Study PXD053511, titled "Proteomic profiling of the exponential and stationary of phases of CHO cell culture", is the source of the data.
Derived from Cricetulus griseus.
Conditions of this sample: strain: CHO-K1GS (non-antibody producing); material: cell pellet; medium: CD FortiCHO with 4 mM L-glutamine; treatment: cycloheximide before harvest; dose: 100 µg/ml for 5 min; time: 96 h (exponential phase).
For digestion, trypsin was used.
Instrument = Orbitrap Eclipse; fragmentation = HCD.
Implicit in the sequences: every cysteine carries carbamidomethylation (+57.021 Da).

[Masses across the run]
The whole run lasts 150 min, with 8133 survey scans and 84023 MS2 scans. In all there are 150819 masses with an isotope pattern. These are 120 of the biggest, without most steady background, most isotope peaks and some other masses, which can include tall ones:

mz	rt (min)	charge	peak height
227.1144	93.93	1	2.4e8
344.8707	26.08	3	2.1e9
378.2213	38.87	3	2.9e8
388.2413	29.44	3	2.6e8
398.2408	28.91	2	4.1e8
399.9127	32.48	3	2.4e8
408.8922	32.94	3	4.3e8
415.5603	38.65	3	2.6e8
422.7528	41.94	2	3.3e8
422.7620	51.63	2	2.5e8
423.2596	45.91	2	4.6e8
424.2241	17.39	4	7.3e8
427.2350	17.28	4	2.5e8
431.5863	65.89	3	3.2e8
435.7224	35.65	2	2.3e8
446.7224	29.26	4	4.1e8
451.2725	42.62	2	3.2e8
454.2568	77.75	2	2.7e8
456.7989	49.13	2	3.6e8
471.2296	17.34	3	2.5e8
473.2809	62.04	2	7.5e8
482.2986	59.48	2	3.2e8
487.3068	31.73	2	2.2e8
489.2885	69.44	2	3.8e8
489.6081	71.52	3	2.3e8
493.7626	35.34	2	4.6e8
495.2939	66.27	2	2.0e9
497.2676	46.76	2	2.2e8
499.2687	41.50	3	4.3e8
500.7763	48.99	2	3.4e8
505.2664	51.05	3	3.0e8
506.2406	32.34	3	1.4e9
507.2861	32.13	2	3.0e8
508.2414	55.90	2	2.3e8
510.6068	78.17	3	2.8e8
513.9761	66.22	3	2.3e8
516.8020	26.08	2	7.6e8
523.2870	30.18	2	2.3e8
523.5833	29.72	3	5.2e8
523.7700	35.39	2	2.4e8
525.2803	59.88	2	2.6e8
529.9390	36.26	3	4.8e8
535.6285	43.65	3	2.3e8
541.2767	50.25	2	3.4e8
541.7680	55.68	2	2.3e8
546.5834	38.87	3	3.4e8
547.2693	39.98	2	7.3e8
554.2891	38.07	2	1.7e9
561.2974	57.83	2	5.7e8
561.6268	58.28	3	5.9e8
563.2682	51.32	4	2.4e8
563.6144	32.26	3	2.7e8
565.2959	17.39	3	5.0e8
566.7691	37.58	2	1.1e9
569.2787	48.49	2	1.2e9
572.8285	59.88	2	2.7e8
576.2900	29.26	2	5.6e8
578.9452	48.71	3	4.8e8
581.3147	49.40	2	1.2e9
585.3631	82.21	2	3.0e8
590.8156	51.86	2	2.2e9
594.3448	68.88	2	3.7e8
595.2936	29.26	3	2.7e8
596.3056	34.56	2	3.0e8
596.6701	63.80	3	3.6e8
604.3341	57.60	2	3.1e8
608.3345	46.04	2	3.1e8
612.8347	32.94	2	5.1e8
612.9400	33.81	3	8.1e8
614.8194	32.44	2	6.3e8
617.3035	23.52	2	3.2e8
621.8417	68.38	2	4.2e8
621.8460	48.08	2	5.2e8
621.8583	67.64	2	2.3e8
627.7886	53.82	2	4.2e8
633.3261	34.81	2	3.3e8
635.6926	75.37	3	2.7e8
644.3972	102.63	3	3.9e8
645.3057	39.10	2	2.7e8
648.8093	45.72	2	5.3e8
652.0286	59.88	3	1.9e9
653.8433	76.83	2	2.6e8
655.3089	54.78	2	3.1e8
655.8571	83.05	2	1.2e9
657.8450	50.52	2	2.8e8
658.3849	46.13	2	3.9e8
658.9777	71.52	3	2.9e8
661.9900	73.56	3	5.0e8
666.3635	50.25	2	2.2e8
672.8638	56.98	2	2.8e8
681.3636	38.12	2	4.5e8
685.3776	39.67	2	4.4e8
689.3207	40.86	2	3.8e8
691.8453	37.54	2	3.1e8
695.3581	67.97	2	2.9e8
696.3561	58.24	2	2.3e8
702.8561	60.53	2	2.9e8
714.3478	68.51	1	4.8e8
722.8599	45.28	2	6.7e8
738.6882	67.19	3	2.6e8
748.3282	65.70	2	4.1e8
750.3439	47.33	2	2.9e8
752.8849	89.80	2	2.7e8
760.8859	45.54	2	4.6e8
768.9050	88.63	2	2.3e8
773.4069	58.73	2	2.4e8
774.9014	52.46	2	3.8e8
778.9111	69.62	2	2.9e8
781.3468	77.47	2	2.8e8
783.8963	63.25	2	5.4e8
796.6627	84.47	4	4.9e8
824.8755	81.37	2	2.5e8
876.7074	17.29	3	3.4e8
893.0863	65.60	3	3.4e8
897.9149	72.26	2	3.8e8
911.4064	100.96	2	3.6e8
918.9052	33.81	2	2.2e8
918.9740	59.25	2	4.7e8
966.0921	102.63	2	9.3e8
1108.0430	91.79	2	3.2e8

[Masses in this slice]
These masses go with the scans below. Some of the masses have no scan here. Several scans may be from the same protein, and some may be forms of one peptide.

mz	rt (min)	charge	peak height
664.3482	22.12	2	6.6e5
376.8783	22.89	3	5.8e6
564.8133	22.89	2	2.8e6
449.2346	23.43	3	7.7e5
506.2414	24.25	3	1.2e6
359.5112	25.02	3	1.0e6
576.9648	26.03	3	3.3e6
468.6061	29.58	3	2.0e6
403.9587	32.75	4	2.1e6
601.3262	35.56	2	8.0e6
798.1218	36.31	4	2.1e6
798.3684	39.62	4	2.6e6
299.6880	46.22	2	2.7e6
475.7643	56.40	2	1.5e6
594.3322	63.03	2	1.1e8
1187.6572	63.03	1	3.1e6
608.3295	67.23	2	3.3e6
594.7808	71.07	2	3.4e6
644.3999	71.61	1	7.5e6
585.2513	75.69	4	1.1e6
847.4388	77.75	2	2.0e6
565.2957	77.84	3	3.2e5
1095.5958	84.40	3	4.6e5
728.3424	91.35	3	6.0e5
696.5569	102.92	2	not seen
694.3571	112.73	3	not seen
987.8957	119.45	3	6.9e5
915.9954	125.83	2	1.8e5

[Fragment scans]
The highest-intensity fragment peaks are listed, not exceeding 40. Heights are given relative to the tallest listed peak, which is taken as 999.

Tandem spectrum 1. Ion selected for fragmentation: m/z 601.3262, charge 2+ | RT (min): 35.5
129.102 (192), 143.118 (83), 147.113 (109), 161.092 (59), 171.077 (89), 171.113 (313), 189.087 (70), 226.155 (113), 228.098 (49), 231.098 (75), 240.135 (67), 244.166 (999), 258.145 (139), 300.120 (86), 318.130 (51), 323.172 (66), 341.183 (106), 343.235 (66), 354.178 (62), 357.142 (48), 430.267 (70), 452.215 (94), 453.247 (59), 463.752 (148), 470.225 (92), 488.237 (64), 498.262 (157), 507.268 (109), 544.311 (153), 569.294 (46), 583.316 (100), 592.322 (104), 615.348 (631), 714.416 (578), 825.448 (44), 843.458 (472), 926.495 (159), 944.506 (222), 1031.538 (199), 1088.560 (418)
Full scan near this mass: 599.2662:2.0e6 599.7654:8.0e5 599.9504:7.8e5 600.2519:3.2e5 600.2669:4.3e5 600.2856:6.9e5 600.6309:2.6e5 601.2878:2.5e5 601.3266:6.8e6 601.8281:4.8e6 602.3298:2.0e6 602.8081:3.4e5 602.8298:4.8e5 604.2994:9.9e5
Peptide: LGSTEVANSVPK (0.99)
Annotated peaks: 129.102: y1-H2O; 143.118: a2; 147.113: y1; 161.092: int ST-CO; 171.077: int ST-H2O; 171.113: b2; 189.087: int ST; 226.155: y2-H2O; 231.098: int TE; 240.135: b3-H2O; 244.166: y2; 258.145: b3; 300.120: int STE-H2O; 318.130: int STE; 341.183: b4-H2O; 343.235: y3; 430.267: y4; 463.752: y9-H2O 2+; 470.225: b5-H2O; 488.237: b5; 507.268: y10-H2O 2+; 544.311: y5; 569.294: b6-H2O; 592.322: precursor-H2O 2+; 615.348: y6; 714.416: y7; 825.448: y8-H2O; 843.458: y8; 926.495: y9-H2O; 944.506: y9; 1031.538: y10; 1088.560: y11

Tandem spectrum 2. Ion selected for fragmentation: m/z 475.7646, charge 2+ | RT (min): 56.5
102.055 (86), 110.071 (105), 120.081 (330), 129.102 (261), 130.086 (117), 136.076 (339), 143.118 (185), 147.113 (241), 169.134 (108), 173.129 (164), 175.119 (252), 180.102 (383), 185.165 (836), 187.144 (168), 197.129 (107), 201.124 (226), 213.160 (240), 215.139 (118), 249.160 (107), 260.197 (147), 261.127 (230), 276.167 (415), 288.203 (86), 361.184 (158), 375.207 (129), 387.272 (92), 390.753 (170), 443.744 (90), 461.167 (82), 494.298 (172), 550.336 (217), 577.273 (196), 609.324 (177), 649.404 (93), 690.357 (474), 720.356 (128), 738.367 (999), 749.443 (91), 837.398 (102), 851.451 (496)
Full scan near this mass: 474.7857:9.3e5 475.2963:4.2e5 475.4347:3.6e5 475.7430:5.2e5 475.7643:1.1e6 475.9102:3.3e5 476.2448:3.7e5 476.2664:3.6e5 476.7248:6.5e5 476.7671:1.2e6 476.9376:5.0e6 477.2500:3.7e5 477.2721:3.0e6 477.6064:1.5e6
Peptide: VLEDSFLK (0.99)
Annotated peaks: 102.055: imm(E); 120.081: imm(F); 129.102: y1-H2O; 130.086: y1-NH3; 147.113: y1; 185.165: a2; 213.160: b2; 260.197: y2; 494.298: y4; 609.324: y5; 720.356: y6-H2O; 738.367: y6; 851.451: y7

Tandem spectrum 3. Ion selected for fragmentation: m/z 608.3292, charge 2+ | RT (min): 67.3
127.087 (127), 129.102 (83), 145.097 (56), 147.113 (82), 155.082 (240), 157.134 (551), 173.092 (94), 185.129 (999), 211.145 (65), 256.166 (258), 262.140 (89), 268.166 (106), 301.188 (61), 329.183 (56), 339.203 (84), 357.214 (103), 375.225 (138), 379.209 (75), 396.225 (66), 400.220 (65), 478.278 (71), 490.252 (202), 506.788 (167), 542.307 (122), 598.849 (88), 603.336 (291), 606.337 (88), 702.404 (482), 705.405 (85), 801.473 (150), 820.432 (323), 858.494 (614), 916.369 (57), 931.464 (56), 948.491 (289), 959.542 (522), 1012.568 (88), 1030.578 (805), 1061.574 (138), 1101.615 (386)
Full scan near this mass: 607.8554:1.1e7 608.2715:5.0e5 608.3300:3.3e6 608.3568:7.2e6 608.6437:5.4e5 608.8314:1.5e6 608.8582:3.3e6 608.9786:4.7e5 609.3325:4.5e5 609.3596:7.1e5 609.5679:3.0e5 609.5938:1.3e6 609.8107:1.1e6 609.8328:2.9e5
Peptide: GPLQS(fo)VQVFGR (0.90)
Annotated peaks: 127.087: a2; 155.082: b2; 268.166: b3; 379.209: y3; 396.225: b4; 478.278: y4; 606.337: y5; 705.405: y6; 820.432: y7; 931.464: y8-NH3; 948.491: y8; 1061.574: y9

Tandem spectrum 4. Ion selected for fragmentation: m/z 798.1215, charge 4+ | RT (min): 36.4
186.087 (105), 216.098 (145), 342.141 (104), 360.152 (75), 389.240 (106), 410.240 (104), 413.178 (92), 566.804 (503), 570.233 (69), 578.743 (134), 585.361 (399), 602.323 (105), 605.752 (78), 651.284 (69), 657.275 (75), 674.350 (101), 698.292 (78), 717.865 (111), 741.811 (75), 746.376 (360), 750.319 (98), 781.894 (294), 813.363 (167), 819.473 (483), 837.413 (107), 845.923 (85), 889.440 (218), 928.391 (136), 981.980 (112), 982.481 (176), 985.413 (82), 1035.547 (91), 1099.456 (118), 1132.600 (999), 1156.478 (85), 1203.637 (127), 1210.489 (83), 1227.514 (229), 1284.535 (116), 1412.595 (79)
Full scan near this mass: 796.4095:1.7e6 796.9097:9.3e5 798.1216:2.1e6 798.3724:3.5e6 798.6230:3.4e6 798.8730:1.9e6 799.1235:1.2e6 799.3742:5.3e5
Peptide: GSGFGHNGVDGNGAGQSQAGSGSAPSEPHPVLEK (0.99)
Annotated peaks: 186.087: int GQ; 216.098: int QS; 389.240: y3; 410.240: y7 2+; 566.804: y10 2+; 570.233: b13-NH3 2+; 578.743: b13 2+; 585.361: y5; 602.323: y11 2+; 605.752: b14-NH3 2+; 657.275: b7; 674.350: y13 2+; 698.292: b16-NH3 2+; 717.865: y14 2+; 741.811: b17-NH3 2+; 746.376: y15 2+; 750.319: b17 2+; 781.894: y16 2+; 813.363: b9; 819.473: y7; 837.413: y17-NH3 2+; 845.923: y17 2+; 889.440: y18 2+; 928.391: b10; 981.980: y20 2+; 982.481: y20 2+ M+1; 985.413: b11; 1035.547: y9; 1099.456: b12; 1132.600: y10; 1156.478: b13; 1203.637: y11; 1210.489: b14-NH3; 1227.514: b14; 1284.535: b15; 1412.595: b16

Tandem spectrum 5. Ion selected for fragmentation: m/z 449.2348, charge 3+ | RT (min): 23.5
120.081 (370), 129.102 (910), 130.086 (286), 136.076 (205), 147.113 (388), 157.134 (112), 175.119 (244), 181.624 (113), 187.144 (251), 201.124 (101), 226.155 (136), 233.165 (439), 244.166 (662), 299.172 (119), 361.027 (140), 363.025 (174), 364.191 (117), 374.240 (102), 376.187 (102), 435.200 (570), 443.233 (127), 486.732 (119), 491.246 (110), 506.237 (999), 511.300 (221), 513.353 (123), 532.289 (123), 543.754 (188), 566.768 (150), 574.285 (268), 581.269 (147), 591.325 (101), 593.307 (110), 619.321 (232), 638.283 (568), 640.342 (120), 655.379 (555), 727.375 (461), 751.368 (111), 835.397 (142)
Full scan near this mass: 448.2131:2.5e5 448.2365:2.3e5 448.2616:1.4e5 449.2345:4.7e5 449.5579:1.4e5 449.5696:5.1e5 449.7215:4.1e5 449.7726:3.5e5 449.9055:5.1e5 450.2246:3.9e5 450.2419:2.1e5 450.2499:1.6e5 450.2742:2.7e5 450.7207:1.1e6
Peptide: RYDALSEHNLK (0.99)
Annotated peaks: 129.102: y1-H2O; 130.086: y1-NH3; 136.076: imm(Y); 147.113: y1; 201.124: int LS; 364.191: y6 2+; 374.240: y3; 435.200: b3; 443.233: precursor-H2O 3+; 486.732: b8 2+; 506.237: b4; 511.300: y4; 543.754: b9 2+; 591.325: a5; 619.321: b5; 640.342: y5; 727.375: y6; 835.397: b7

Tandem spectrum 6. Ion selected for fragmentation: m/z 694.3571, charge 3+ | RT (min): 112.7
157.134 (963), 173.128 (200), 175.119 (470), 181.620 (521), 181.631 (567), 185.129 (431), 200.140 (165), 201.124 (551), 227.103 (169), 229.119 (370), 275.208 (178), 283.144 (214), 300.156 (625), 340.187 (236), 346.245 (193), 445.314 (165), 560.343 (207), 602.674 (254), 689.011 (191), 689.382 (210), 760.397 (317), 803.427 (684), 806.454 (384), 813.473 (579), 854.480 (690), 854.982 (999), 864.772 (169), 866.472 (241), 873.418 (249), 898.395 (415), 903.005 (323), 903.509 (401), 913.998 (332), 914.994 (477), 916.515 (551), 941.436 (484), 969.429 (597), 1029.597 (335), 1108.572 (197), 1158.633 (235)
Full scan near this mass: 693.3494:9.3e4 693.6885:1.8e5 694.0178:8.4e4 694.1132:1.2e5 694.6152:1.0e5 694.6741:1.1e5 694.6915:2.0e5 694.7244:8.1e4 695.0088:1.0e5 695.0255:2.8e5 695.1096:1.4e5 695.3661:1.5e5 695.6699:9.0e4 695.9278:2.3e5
Peptide: not identified

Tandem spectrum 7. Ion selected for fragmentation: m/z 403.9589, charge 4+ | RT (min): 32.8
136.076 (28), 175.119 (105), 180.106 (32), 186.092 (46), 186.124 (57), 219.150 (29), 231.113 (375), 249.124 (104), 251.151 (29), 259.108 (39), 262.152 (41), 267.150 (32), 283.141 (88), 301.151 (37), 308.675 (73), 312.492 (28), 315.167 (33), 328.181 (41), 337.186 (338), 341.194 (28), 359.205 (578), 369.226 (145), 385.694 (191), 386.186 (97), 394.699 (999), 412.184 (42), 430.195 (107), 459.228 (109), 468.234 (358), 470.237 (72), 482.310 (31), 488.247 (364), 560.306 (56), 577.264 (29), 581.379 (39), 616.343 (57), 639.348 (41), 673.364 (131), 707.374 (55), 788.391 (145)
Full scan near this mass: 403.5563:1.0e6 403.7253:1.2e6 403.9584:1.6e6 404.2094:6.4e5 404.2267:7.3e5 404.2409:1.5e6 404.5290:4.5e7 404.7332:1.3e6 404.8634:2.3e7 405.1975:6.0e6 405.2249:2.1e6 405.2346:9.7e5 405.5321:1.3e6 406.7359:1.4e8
Peptide: IHQESELHSYLTR (0.90)
Annotated peaks: 136.076: imm(Y); 175.119: y1; 186.124: y3-H2O 2+; 251.151: b2; 577.264: b5-H2O; 639.348: y5

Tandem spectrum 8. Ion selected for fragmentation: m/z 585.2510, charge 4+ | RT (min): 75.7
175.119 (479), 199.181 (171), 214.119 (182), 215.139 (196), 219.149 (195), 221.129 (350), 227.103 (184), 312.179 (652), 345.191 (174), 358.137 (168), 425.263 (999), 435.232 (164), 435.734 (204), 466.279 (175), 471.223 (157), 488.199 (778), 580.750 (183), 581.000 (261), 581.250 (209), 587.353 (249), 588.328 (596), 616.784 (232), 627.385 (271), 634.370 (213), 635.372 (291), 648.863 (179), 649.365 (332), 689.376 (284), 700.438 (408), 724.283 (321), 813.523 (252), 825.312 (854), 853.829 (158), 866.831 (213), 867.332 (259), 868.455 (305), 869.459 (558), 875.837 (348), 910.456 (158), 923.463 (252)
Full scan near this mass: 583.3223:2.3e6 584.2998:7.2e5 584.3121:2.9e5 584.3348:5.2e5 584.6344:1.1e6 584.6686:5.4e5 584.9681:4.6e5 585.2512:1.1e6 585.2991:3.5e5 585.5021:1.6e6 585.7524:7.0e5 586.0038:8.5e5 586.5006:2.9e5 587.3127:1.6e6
Peptide: ELEECQRNHEGDEDDGHIR (0.60)
Annotated peaks: 175.119: y1; 215.139: a2; 425.263: y3; 580.750: precursor-H2O 4+; 581.000: precursor-NH3 4+; 581.250: precursor-NH3 4+ M+1

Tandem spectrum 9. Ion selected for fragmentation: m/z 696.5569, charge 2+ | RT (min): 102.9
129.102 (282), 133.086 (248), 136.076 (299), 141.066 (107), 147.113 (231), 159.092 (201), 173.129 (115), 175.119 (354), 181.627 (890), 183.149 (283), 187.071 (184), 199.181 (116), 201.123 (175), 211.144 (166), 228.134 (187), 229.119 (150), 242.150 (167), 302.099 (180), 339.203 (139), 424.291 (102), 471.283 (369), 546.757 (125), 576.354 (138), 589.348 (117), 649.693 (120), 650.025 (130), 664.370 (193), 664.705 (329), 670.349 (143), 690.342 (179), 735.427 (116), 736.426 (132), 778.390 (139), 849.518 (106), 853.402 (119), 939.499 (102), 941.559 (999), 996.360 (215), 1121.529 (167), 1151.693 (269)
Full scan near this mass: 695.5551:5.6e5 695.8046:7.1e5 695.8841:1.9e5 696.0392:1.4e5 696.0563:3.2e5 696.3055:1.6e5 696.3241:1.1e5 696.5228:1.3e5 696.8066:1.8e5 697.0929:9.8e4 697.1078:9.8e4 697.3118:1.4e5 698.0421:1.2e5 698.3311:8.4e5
Peptide: unidentified

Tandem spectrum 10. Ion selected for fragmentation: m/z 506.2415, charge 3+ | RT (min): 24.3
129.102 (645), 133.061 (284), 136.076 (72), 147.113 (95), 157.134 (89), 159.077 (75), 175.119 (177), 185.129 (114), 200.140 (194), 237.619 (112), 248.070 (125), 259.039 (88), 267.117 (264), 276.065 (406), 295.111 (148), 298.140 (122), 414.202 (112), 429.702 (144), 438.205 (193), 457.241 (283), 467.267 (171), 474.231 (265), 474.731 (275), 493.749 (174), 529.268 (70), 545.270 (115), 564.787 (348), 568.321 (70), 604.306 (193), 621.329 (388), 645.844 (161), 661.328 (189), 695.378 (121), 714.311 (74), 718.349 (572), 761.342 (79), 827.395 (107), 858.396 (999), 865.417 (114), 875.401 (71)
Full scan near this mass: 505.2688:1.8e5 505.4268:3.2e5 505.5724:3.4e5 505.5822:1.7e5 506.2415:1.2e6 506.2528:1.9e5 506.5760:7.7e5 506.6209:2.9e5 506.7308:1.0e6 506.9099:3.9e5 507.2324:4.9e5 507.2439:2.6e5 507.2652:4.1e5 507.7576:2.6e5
Peptide: DCLAAKPSEAPSDR (0.99)
Annotated peaks: 157.134: int LA-CO; 175.119: y1; 185.129: int LA; 200.140: int AK; 237.619: y4 2+; 248.070: a2; 276.065: b2; 298.140: int EAP; 429.702: y8 2+; 474.231: y4; 493.749: y9 2+; 529.268: y10 2+; 545.270: y5; 564.787: y11 2+; 621.329: y12 2+; 761.342: y7; 858.396: y8

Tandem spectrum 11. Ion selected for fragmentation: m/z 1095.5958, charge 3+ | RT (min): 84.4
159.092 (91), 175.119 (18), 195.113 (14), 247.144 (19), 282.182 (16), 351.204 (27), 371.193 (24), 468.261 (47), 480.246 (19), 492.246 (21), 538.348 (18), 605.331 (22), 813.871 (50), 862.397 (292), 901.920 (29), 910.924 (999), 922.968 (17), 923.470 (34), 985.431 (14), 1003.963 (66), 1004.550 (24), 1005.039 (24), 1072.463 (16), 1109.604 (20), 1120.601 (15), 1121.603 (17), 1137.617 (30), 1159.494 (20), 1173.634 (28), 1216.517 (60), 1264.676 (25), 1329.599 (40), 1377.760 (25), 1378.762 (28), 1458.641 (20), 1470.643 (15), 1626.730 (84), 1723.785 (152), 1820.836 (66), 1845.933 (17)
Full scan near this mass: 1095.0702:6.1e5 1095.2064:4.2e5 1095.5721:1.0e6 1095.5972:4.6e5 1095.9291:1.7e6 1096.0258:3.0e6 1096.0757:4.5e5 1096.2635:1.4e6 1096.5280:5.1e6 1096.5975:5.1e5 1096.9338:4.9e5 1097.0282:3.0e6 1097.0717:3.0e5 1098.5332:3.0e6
Peptide: LEQLSGAQLAGPLPSSSSAIIQNQEQVHLLR (0.60)
Annotated peaks: 175.119: y1; 371.193: b3; 538.348: y4; 1137.617: y21 2+; 1264.676: y10; 1377.760: y11; 1378.762: y11 M+1
Probable co-eluting peptide: IAWPPPAELGSSGSTMEEGFK/2 at m/z 1096.03, with 351.204: y3; 468.261: b4; 480.246: y4; 985.431: y9; 1072.463: y10; 1159.494: y11; 1216.517: y12; 1329.599: y13; 1458.641: y14; 1626.730: y16; 1723.785: y17; 1820.836: y18

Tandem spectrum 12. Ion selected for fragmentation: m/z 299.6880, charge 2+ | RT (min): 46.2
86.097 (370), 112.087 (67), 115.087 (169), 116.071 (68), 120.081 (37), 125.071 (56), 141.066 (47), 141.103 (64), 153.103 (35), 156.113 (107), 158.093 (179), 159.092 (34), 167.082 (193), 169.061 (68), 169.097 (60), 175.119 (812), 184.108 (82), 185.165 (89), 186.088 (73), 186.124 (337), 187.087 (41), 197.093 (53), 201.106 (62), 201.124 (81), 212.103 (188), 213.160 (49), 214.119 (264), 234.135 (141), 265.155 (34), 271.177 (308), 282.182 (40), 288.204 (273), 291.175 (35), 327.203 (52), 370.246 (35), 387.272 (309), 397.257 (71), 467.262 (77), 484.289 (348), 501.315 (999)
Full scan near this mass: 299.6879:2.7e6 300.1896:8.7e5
Peptide: none found

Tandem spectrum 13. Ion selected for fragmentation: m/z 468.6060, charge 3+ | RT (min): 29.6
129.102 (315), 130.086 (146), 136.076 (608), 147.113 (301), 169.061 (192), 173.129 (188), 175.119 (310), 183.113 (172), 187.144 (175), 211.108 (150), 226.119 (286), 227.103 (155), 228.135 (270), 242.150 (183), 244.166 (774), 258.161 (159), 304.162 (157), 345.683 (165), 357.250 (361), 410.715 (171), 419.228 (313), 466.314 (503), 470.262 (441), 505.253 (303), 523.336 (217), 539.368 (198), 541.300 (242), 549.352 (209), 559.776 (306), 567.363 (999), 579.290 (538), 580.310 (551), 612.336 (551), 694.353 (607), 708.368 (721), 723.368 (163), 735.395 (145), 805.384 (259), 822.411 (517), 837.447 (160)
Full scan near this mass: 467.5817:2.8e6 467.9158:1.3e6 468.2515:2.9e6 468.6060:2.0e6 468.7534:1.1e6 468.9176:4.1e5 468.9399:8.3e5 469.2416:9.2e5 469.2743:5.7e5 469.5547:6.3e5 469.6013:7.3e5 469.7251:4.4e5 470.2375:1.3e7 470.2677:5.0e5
Peptide: RPLVTPQAAPEPK (0.99)
Annotated peaks: 129.102: y1-H2O; 130.086: y1-NH3; 147.113: y1; 175.119: b3-H2O 2+; 226.119: int PQ; 227.103: int PE; 244.166: y2; 410.715: y8-NH3 2+; 419.228: y8 2+; 466.314: b4; 470.262: y4; 539.368: a5; 541.300: y5; 549.352: b5-H2O; 567.363: b5; 612.336: y6; 723.368: y7-NH3; 837.447: y8

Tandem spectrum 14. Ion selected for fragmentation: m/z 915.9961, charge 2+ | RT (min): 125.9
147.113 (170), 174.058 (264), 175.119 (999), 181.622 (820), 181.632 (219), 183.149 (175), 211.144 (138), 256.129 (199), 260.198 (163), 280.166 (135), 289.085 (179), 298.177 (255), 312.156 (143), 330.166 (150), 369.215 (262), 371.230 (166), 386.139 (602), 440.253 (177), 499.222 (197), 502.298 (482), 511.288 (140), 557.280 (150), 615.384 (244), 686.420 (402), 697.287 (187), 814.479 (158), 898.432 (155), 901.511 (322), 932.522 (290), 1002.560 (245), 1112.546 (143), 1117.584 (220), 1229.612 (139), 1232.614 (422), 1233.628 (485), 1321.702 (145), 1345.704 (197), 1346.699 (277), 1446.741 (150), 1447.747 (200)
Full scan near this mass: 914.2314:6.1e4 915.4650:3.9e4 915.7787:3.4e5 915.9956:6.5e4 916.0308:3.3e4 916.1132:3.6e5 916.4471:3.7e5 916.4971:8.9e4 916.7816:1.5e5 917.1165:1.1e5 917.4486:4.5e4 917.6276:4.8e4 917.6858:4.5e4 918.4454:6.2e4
Peptide: (ac)-AAALAASGMLPTADLFLR (0.90)
Annotated peaks: 175.119: y1; 256.129: b3; 369.215: b4; 440.253: b5; 511.288: b6; 932.522: y8

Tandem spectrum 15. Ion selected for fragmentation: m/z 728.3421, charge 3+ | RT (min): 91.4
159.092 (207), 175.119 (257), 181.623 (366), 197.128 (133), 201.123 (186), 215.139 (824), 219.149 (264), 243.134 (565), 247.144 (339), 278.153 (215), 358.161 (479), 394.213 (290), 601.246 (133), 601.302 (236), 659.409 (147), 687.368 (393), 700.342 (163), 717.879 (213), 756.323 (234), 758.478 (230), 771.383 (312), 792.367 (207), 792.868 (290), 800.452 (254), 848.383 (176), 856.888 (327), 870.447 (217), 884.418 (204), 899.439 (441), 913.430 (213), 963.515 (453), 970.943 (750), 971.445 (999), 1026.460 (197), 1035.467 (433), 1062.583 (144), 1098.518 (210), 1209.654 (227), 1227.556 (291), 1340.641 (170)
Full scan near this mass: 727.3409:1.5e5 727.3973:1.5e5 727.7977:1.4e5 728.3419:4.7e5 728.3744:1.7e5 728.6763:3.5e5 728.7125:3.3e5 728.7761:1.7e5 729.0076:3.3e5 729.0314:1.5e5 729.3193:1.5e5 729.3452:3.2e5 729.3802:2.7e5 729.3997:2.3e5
Peptide: IEDLENEIEDVKSDFEMK (0.99)
Annotated peaks: 215.139: a2; 243.134: b2; 278.153: y2; 358.161: b3; 756.323: y6; 792.367: y13 2+; 792.868: y13 2+ M+1; 856.888: y14 2+; 884.418: y7; 913.430: y15 2+; 970.943: y16 2+; 971.445: y16 2+ M+1; 1026.460: y17-H2O 2+; 1035.467: y17 2+; 1098.518: y9; 1227.556: y10; 1340.641: y11
Probable co-eluting peptide: VFFVYIGGESPLK/2 at m/z 728.40, with 247.144: b2; 394.213: b3; 687.368: y7; 800.452: y8; 963.515: y9; 1062.583: y10; 1209.654: y11

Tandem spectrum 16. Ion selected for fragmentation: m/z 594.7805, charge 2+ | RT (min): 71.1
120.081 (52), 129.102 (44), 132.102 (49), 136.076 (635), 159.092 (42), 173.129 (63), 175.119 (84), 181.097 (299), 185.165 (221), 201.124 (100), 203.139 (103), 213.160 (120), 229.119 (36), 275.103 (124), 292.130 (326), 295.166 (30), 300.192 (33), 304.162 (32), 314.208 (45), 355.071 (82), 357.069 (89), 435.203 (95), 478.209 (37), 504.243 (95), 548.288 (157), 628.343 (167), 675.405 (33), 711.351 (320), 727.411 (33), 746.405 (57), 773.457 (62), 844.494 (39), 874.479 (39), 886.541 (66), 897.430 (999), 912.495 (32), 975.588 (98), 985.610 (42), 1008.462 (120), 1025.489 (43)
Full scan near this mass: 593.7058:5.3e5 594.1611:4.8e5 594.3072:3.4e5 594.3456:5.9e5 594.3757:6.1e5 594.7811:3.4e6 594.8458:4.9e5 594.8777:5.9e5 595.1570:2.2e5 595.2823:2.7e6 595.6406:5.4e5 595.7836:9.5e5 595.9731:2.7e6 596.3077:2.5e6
Peptide: YQWYLMER (0.99)
Annotated peaks: 136.076: imm(Y); 159.092: imm(W); 175.119: y1; 275.103: b2-NH3; 292.130: b2; 304.162: y2; 435.203: y3; 478.209: b3; 504.243: y7-H2O 2+; 548.288: y4; 711.351: y5; 897.430: y6; 1008.462: y7-NH3; 1025.489: y7

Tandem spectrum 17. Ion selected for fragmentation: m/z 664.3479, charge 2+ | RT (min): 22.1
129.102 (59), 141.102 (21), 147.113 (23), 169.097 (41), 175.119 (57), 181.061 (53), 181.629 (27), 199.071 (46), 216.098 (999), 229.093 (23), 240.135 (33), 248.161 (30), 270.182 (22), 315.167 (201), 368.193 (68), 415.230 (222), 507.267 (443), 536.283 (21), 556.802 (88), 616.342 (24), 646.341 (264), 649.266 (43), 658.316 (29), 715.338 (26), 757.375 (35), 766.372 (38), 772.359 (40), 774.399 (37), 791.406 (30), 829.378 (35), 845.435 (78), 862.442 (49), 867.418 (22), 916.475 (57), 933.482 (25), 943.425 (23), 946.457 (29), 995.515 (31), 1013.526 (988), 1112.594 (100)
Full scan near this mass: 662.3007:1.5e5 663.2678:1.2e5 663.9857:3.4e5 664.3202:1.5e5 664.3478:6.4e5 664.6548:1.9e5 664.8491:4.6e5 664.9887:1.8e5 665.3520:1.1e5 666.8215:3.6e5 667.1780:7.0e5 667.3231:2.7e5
Peptide: SQVPAAQPATETK (0.99)
Annotated peaks: 129.102: y1-H2O; 141.102: int PA-CO; 147.113: y1; 169.097: int PA; 199.071: b2-NH3; 216.098: b2; 240.135: int PAA; 248.161: y2; 315.167: b3; 368.193: int PAAQ; 507.267: y10 2+; 536.283: b6-H2O; 556.802: y11 2+; 646.341: y6; 757.375: y7-NH3; 774.399: y7; 845.435: y8; 916.475: y9; 933.482: b10-H2O; 995.515: y10-H2O; 1013.526: y10; 1112.594: y11

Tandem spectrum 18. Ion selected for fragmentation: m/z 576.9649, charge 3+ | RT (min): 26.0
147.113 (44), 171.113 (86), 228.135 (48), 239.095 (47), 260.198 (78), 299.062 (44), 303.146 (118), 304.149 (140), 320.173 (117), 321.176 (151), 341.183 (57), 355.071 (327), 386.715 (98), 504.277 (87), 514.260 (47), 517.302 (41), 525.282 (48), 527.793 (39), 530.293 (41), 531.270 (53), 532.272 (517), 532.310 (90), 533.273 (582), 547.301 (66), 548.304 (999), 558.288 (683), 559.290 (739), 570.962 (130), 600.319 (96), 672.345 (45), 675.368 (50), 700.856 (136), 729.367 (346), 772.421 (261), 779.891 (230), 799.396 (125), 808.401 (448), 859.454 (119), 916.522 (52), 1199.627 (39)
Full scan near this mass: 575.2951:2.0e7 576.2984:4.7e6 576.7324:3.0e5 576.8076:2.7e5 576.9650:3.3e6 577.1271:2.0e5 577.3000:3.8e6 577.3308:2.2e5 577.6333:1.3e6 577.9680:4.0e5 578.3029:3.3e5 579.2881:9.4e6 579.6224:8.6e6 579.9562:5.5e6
Peptide: LGTGGGSPDKSPSAQELK (0.99)
Annotated peaks: 147.113: y1; 171.113: b2; 260.198: y2; 341.183: int PDK; 386.715: y7 2+; 517.302: y4; 570.962: precursor-H2O 3+; 600.319: y11 2+; 672.345: y13 2+; 675.368: y6; 700.856: y14 2+; 729.367: y15 2+; 772.421: y7; 779.891: y16 2+; 799.396: y17-H2O 2+; 808.401: y17 2+; 859.454: y8; 1199.627: y11

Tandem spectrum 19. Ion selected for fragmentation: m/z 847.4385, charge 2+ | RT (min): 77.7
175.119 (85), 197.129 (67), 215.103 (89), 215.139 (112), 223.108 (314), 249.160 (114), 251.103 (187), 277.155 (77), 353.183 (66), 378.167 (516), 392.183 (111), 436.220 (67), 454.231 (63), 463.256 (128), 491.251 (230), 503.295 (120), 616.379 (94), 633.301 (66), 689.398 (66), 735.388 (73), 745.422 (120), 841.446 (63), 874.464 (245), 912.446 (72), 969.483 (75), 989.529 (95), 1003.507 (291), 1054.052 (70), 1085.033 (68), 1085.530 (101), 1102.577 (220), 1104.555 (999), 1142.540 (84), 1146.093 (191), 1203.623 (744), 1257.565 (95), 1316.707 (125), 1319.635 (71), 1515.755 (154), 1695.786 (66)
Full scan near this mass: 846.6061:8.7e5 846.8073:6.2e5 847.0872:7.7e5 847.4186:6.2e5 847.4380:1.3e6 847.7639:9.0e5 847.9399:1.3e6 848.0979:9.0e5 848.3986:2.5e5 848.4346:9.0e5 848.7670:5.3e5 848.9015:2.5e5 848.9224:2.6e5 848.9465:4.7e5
Peptide: VDYIVTEEEINLTR (0.99)
Annotated peaks: 175.119: y1; 197.129: int LT-H2O; 215.103: b2; 215.139: int LT; 249.160: int YI-CO; 277.155: int YI; 378.167: b3; 392.183: int DYI; 463.256: a4; 491.251: b4; 503.295: y4; 616.379: y5; 745.422: y6; 874.464: y7; 1003.507: y8; 1104.555: y9; 1203.623: y10; 1316.707: y11

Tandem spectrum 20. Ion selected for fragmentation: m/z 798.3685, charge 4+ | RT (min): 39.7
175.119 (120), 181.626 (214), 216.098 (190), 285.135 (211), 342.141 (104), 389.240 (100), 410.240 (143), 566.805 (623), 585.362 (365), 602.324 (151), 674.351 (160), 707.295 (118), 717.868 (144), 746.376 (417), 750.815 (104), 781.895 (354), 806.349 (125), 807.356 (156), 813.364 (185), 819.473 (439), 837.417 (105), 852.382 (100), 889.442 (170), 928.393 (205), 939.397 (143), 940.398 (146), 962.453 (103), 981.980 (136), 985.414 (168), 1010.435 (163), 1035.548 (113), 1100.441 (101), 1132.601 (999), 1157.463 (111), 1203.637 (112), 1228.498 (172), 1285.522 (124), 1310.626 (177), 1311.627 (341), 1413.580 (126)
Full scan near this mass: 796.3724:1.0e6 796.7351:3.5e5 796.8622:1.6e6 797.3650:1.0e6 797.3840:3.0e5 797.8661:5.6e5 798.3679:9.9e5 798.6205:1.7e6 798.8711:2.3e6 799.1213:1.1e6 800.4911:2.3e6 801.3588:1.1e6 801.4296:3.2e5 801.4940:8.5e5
Against scan 4, the neutral mass is about 0.99 Da heavier. Recurring here: that scan's y11, y11 2+, y13 2+, y14 2+, y15 2+, y16 2+, y18 2+ and y20 2+. Shifted by that mass: that scan's b12 to 1100.441, b13 to 1157.463, b14 to 1228.498, b15 to 1285.522, b16 to 1413.580.
Peptide: GSGFGHNGVDGN(deam)GAGQSQAGSGSAPSEPHPVLEK (0.98)
Annotated peaks: 216.098: int QS; 389.240: y3; 410.240: y7 2+; 566.805: y10 2+; 585.362: y5; 602.324: y11 2+; 674.351: y13 2+; 707.295: b16 2+; 717.868: y14 2+; 746.376: y15 2+; 750.815: b17 2+; 781.895: y16 2+; 813.364: b9; 819.473: y7; 837.417: y17-NH3 2+; 889.442: y18 2+; 928.393: b10; 981.980: y20 2+; 985.414: b11; 1035.548: y9; 1100.441: b12; 1132.601: y10; 1157.463: b13; 1203.637: y11; 1228.498: b14; 1285.522: b15; 1413.580: b16

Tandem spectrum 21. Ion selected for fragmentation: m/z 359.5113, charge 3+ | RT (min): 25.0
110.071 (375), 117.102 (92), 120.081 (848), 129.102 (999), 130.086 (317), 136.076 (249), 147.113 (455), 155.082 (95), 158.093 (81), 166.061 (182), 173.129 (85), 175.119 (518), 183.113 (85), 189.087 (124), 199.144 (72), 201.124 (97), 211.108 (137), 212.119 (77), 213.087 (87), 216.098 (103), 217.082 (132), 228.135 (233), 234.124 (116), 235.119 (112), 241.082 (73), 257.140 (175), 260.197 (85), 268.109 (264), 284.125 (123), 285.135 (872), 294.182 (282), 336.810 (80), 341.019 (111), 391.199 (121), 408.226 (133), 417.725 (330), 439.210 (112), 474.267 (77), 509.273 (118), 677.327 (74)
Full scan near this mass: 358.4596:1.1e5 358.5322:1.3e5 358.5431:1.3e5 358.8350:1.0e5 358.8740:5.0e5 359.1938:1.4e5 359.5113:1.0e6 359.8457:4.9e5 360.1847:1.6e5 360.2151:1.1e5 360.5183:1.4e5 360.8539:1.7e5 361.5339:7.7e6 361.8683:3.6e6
Peptide: FHPGETNFK (0.99)
Annotated peaks: 110.071: imm(H); 120.081: imm(F); 129.102: y1-H2O; 130.086: y1-NH3; 147.113: y1; 155.082: int PG; 216.098: int TN; 235.119: int HP; 257.140: a2; 284.125: int PGE; 285.135: b2; 294.182: y2; 391.199: y3-NH3; 408.226: y3; 439.210: b4; 509.273: y4; 677.327: y6-H2O

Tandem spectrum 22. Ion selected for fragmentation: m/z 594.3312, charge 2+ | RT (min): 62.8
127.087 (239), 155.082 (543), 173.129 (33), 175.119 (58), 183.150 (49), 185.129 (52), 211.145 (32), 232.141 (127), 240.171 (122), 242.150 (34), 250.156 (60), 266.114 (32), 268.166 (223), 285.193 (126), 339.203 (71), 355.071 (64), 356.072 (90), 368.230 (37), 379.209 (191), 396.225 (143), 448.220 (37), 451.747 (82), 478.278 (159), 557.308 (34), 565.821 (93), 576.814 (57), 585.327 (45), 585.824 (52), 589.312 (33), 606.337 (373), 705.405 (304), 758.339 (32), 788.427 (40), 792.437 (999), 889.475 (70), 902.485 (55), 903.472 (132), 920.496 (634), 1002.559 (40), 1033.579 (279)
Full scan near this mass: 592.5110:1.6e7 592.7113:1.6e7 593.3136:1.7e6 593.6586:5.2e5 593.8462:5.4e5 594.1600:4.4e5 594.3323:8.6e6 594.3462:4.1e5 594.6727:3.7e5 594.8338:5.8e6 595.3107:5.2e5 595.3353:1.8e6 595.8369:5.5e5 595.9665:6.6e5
Against scan 3, the neutral mass is about 28.00 Da lighter. Shared peaks include scan 3's b2, b3, b4, y3, y4, y5 and y6. Moved by the same mass: scan 3's y7 to 792.437, y8 to 920.496, y9 to 1033.579.
Peptide: GPLQSVQVFGR (0.99)
Annotated peaks: 127.087: a2; 155.082: b2; 175.119: y1; 183.150: int PL-CO; 211.145: int PL; 232.141: y2; 240.171: a3; 242.150: int LQ; 250.156: b3-H2O; 268.166: b3; 339.203: int PLQ; 368.230: a4; 379.209: y3; 396.225: b4; 451.747: y8-H2O 2+; 478.278: y4; 557.308: y10-NH3 2+; 565.821: y10 2+; 585.327: precursor-H2O 2+; 585.824: precursor-NH3 2+; 589.312: y5-NH3; 606.337: y5; 705.405: y6; 792.437: y7; 902.485: y8-H2O; 903.472: y8-NH3; 920.496: y8; 1033.579: y9

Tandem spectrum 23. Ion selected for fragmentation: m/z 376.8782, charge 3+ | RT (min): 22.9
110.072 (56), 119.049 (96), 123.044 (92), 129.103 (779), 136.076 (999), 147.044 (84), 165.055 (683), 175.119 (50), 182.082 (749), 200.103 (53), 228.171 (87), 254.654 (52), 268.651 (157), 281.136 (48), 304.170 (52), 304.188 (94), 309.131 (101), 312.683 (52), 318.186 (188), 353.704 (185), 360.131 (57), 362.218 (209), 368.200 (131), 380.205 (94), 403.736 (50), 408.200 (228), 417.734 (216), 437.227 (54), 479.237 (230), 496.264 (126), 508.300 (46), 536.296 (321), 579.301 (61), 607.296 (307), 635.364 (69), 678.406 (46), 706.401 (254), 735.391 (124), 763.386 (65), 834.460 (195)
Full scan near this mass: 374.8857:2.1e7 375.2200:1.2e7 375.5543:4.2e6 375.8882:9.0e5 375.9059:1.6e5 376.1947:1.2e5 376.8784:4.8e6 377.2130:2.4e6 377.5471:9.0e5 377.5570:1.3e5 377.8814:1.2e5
Peptide: VKGGGHVAQIY (0.98)
Annotated peaks: 110.072: imm(H); 136.076: imm(Y); 182.082: y1; 200.103: int AQ; 228.171: b2; 268.651: b6 2+; 309.131: int GGGH; 318.186: b7 2+; 353.704: b8 2+; 417.734: b9 2+; 508.300: a6; 536.296: b6; 635.364: b7; 678.406: a8; 706.401: b8; 834.460: b9

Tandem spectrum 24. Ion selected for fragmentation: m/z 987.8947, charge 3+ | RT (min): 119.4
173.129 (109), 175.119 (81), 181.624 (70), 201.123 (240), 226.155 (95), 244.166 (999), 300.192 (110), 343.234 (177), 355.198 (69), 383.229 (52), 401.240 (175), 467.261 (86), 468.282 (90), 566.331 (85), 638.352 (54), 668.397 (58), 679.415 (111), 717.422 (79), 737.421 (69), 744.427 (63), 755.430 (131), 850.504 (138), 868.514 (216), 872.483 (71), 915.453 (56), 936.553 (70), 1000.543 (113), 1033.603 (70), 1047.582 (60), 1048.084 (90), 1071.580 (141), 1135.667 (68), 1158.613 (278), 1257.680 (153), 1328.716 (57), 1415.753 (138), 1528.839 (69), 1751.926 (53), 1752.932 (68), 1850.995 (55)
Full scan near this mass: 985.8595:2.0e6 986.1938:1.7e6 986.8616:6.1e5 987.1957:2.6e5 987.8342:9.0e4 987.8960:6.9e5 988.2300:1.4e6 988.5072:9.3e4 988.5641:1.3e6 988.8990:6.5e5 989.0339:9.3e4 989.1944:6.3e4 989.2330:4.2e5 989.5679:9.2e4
Peptide: TVVTPSAVLPGLAQVISAVSAQQSSNLVPK (0.99)
Annotated peaks: 173.129: a2; 201.123: b2; 226.155: y2-H2O; 244.166: y2; 300.192: b3; 343.234: y3; 355.198: int PSAV; 383.229: b4-H2O; 401.240: b4; 467.261: int PGLAQ; 468.282: int PSAVL; 566.331: int PGLAQV; 638.352: b7-H2O; 737.421: b8-H2O; 744.427: y7; 755.430: b8; 850.504: b9-H2O; 868.514: b9; 872.483: y8; 1000.543: y9; 1047.582: y21 2+; 1048.084: y21 2+ M+1; 1071.580: y10; 1135.667: b12; 1158.613: y11; 1257.680: y12; 1328.716: y13; 1415.753: y14; 1528.839: y15

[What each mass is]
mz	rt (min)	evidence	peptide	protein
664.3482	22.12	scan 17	SQVPAAQPATETK	Zhx1
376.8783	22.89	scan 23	VKGGGHVAQIY	Small ribosomal subunit protein uS9 (A0A061HWF5)
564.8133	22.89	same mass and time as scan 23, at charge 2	VKGGGHVAQIY	Small ribosomal subunit protein uS9 (A0A061HWF5)
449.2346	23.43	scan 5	RYDALSEHNLK	Zhx1
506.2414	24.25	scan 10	DCLAAKPSEAPSDR	Zhx2
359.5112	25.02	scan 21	FHPGETNFK	Zhx2
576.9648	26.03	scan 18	LGTGGGSPDKSPSAQELK	E3 ubiquitin-protein ligase CHIP (A0A8C2MRQ3)
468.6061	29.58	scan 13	RPLVTPQAAPEPK	Zhx2
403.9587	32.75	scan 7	IHQESELHSYLTR	E3 ubiquitin-protein ligase CHIP (A0A8C2MRQ3)
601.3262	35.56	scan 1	LGSTEVANSVPK	Ythdf2
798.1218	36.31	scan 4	GSGFGHNGVDGNGAGQSQAGSGSAPSEPHPVLEK	Ythdf2
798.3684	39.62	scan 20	GSGFGHNGVDGN(deam)GAGQSQAGSGSAPSEPHPVLEK	Ythdf2
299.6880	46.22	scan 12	unlabelled	-
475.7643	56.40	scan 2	VLEDSFLK	Zhx2
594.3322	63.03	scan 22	GPLQSVQVFGR	Small ribosomal subunit protein uS9 (A0A061HWF5)
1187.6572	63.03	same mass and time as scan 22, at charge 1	GPLQSVQVFGR	Small ribosomal subunit protein uS9 (A0A061HWF5)
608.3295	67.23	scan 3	GPLQS(fo)VQVFGR	Small ribosomal subunit protein uS9 (A0A061HWF5)
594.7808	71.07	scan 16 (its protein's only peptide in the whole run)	YQWYLMER	NDUFA1 (rests on one peptide)
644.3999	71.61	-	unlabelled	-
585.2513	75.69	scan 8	ELEECQRNHEGDEDDGHIR (uncertain)	E3 ubiquitin-protein ligase CHIP (A0A8C2MRQ3), if the peptide is right
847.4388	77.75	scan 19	VDYIVTEEEINLTR	Synaptojanin-2-binding protein (G3H1N0)
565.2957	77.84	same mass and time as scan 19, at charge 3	VDYIVTEEEINLTR	Synaptojanin-2-binding protein (G3H1N0)
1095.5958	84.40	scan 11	LEQLSGAQLAGPLPSSSSAIIQNQEQVHLLR (uncertain)	Zhx2, if the peptide is right
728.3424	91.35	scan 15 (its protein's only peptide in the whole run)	IEDLENEIEDVKSDFEMK	Centromere protein H (A0A8C2MLT7) (rests on one peptide)
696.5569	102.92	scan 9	unlabelled	-
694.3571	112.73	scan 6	unlabelled	-
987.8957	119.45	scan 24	TVVTPSAVLPGLAQVISAVSAQQSSNLVPK	Zhx1
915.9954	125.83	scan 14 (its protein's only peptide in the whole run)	(ac)-AAALAASGMLPTADLFLR	Prmt7 (rests on one peptide)

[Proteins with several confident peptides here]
- Scans 1, 4 and 20: 2 peptides of YTH domain-containing family protein (Ythdf2, A0A8C2MBW3). These scans cover residues 194-205 and 358-391 of its 579 residues.
- Scans 2, 10, 13 and 21: 4 peptides of Zinc fingers and homeoboxes protein 2 (Zhx2, G3IPD2). These scans cover residues 132-140, 407-419, 543-550 and 758-771 of its 837 residues. Scan 11 may belong here too.
- Scans 3, 22 and 23: 2 peptides of Small ribosomal subunit protein uS9 (H671_21736, A0A061HWF5). These scans cover residues 5-15 and 72-82 of its 150 residues.
- Scans 5, 17 and 24: 3 peptides of Zinc fingers and homeoboxes protein 1 (Zhx1, G3IP36). These scans cover residues 113-123, 249-278 and 429-441 of its 873 residues.
- Scans 7 and 18: 2 peptides of E3 ubiquitin-protein ligase CHIP (A0A8C2MRQ3). These scans cover residues 13-30 and 155-167 of its 303 residues. Scan 8 may belong here too.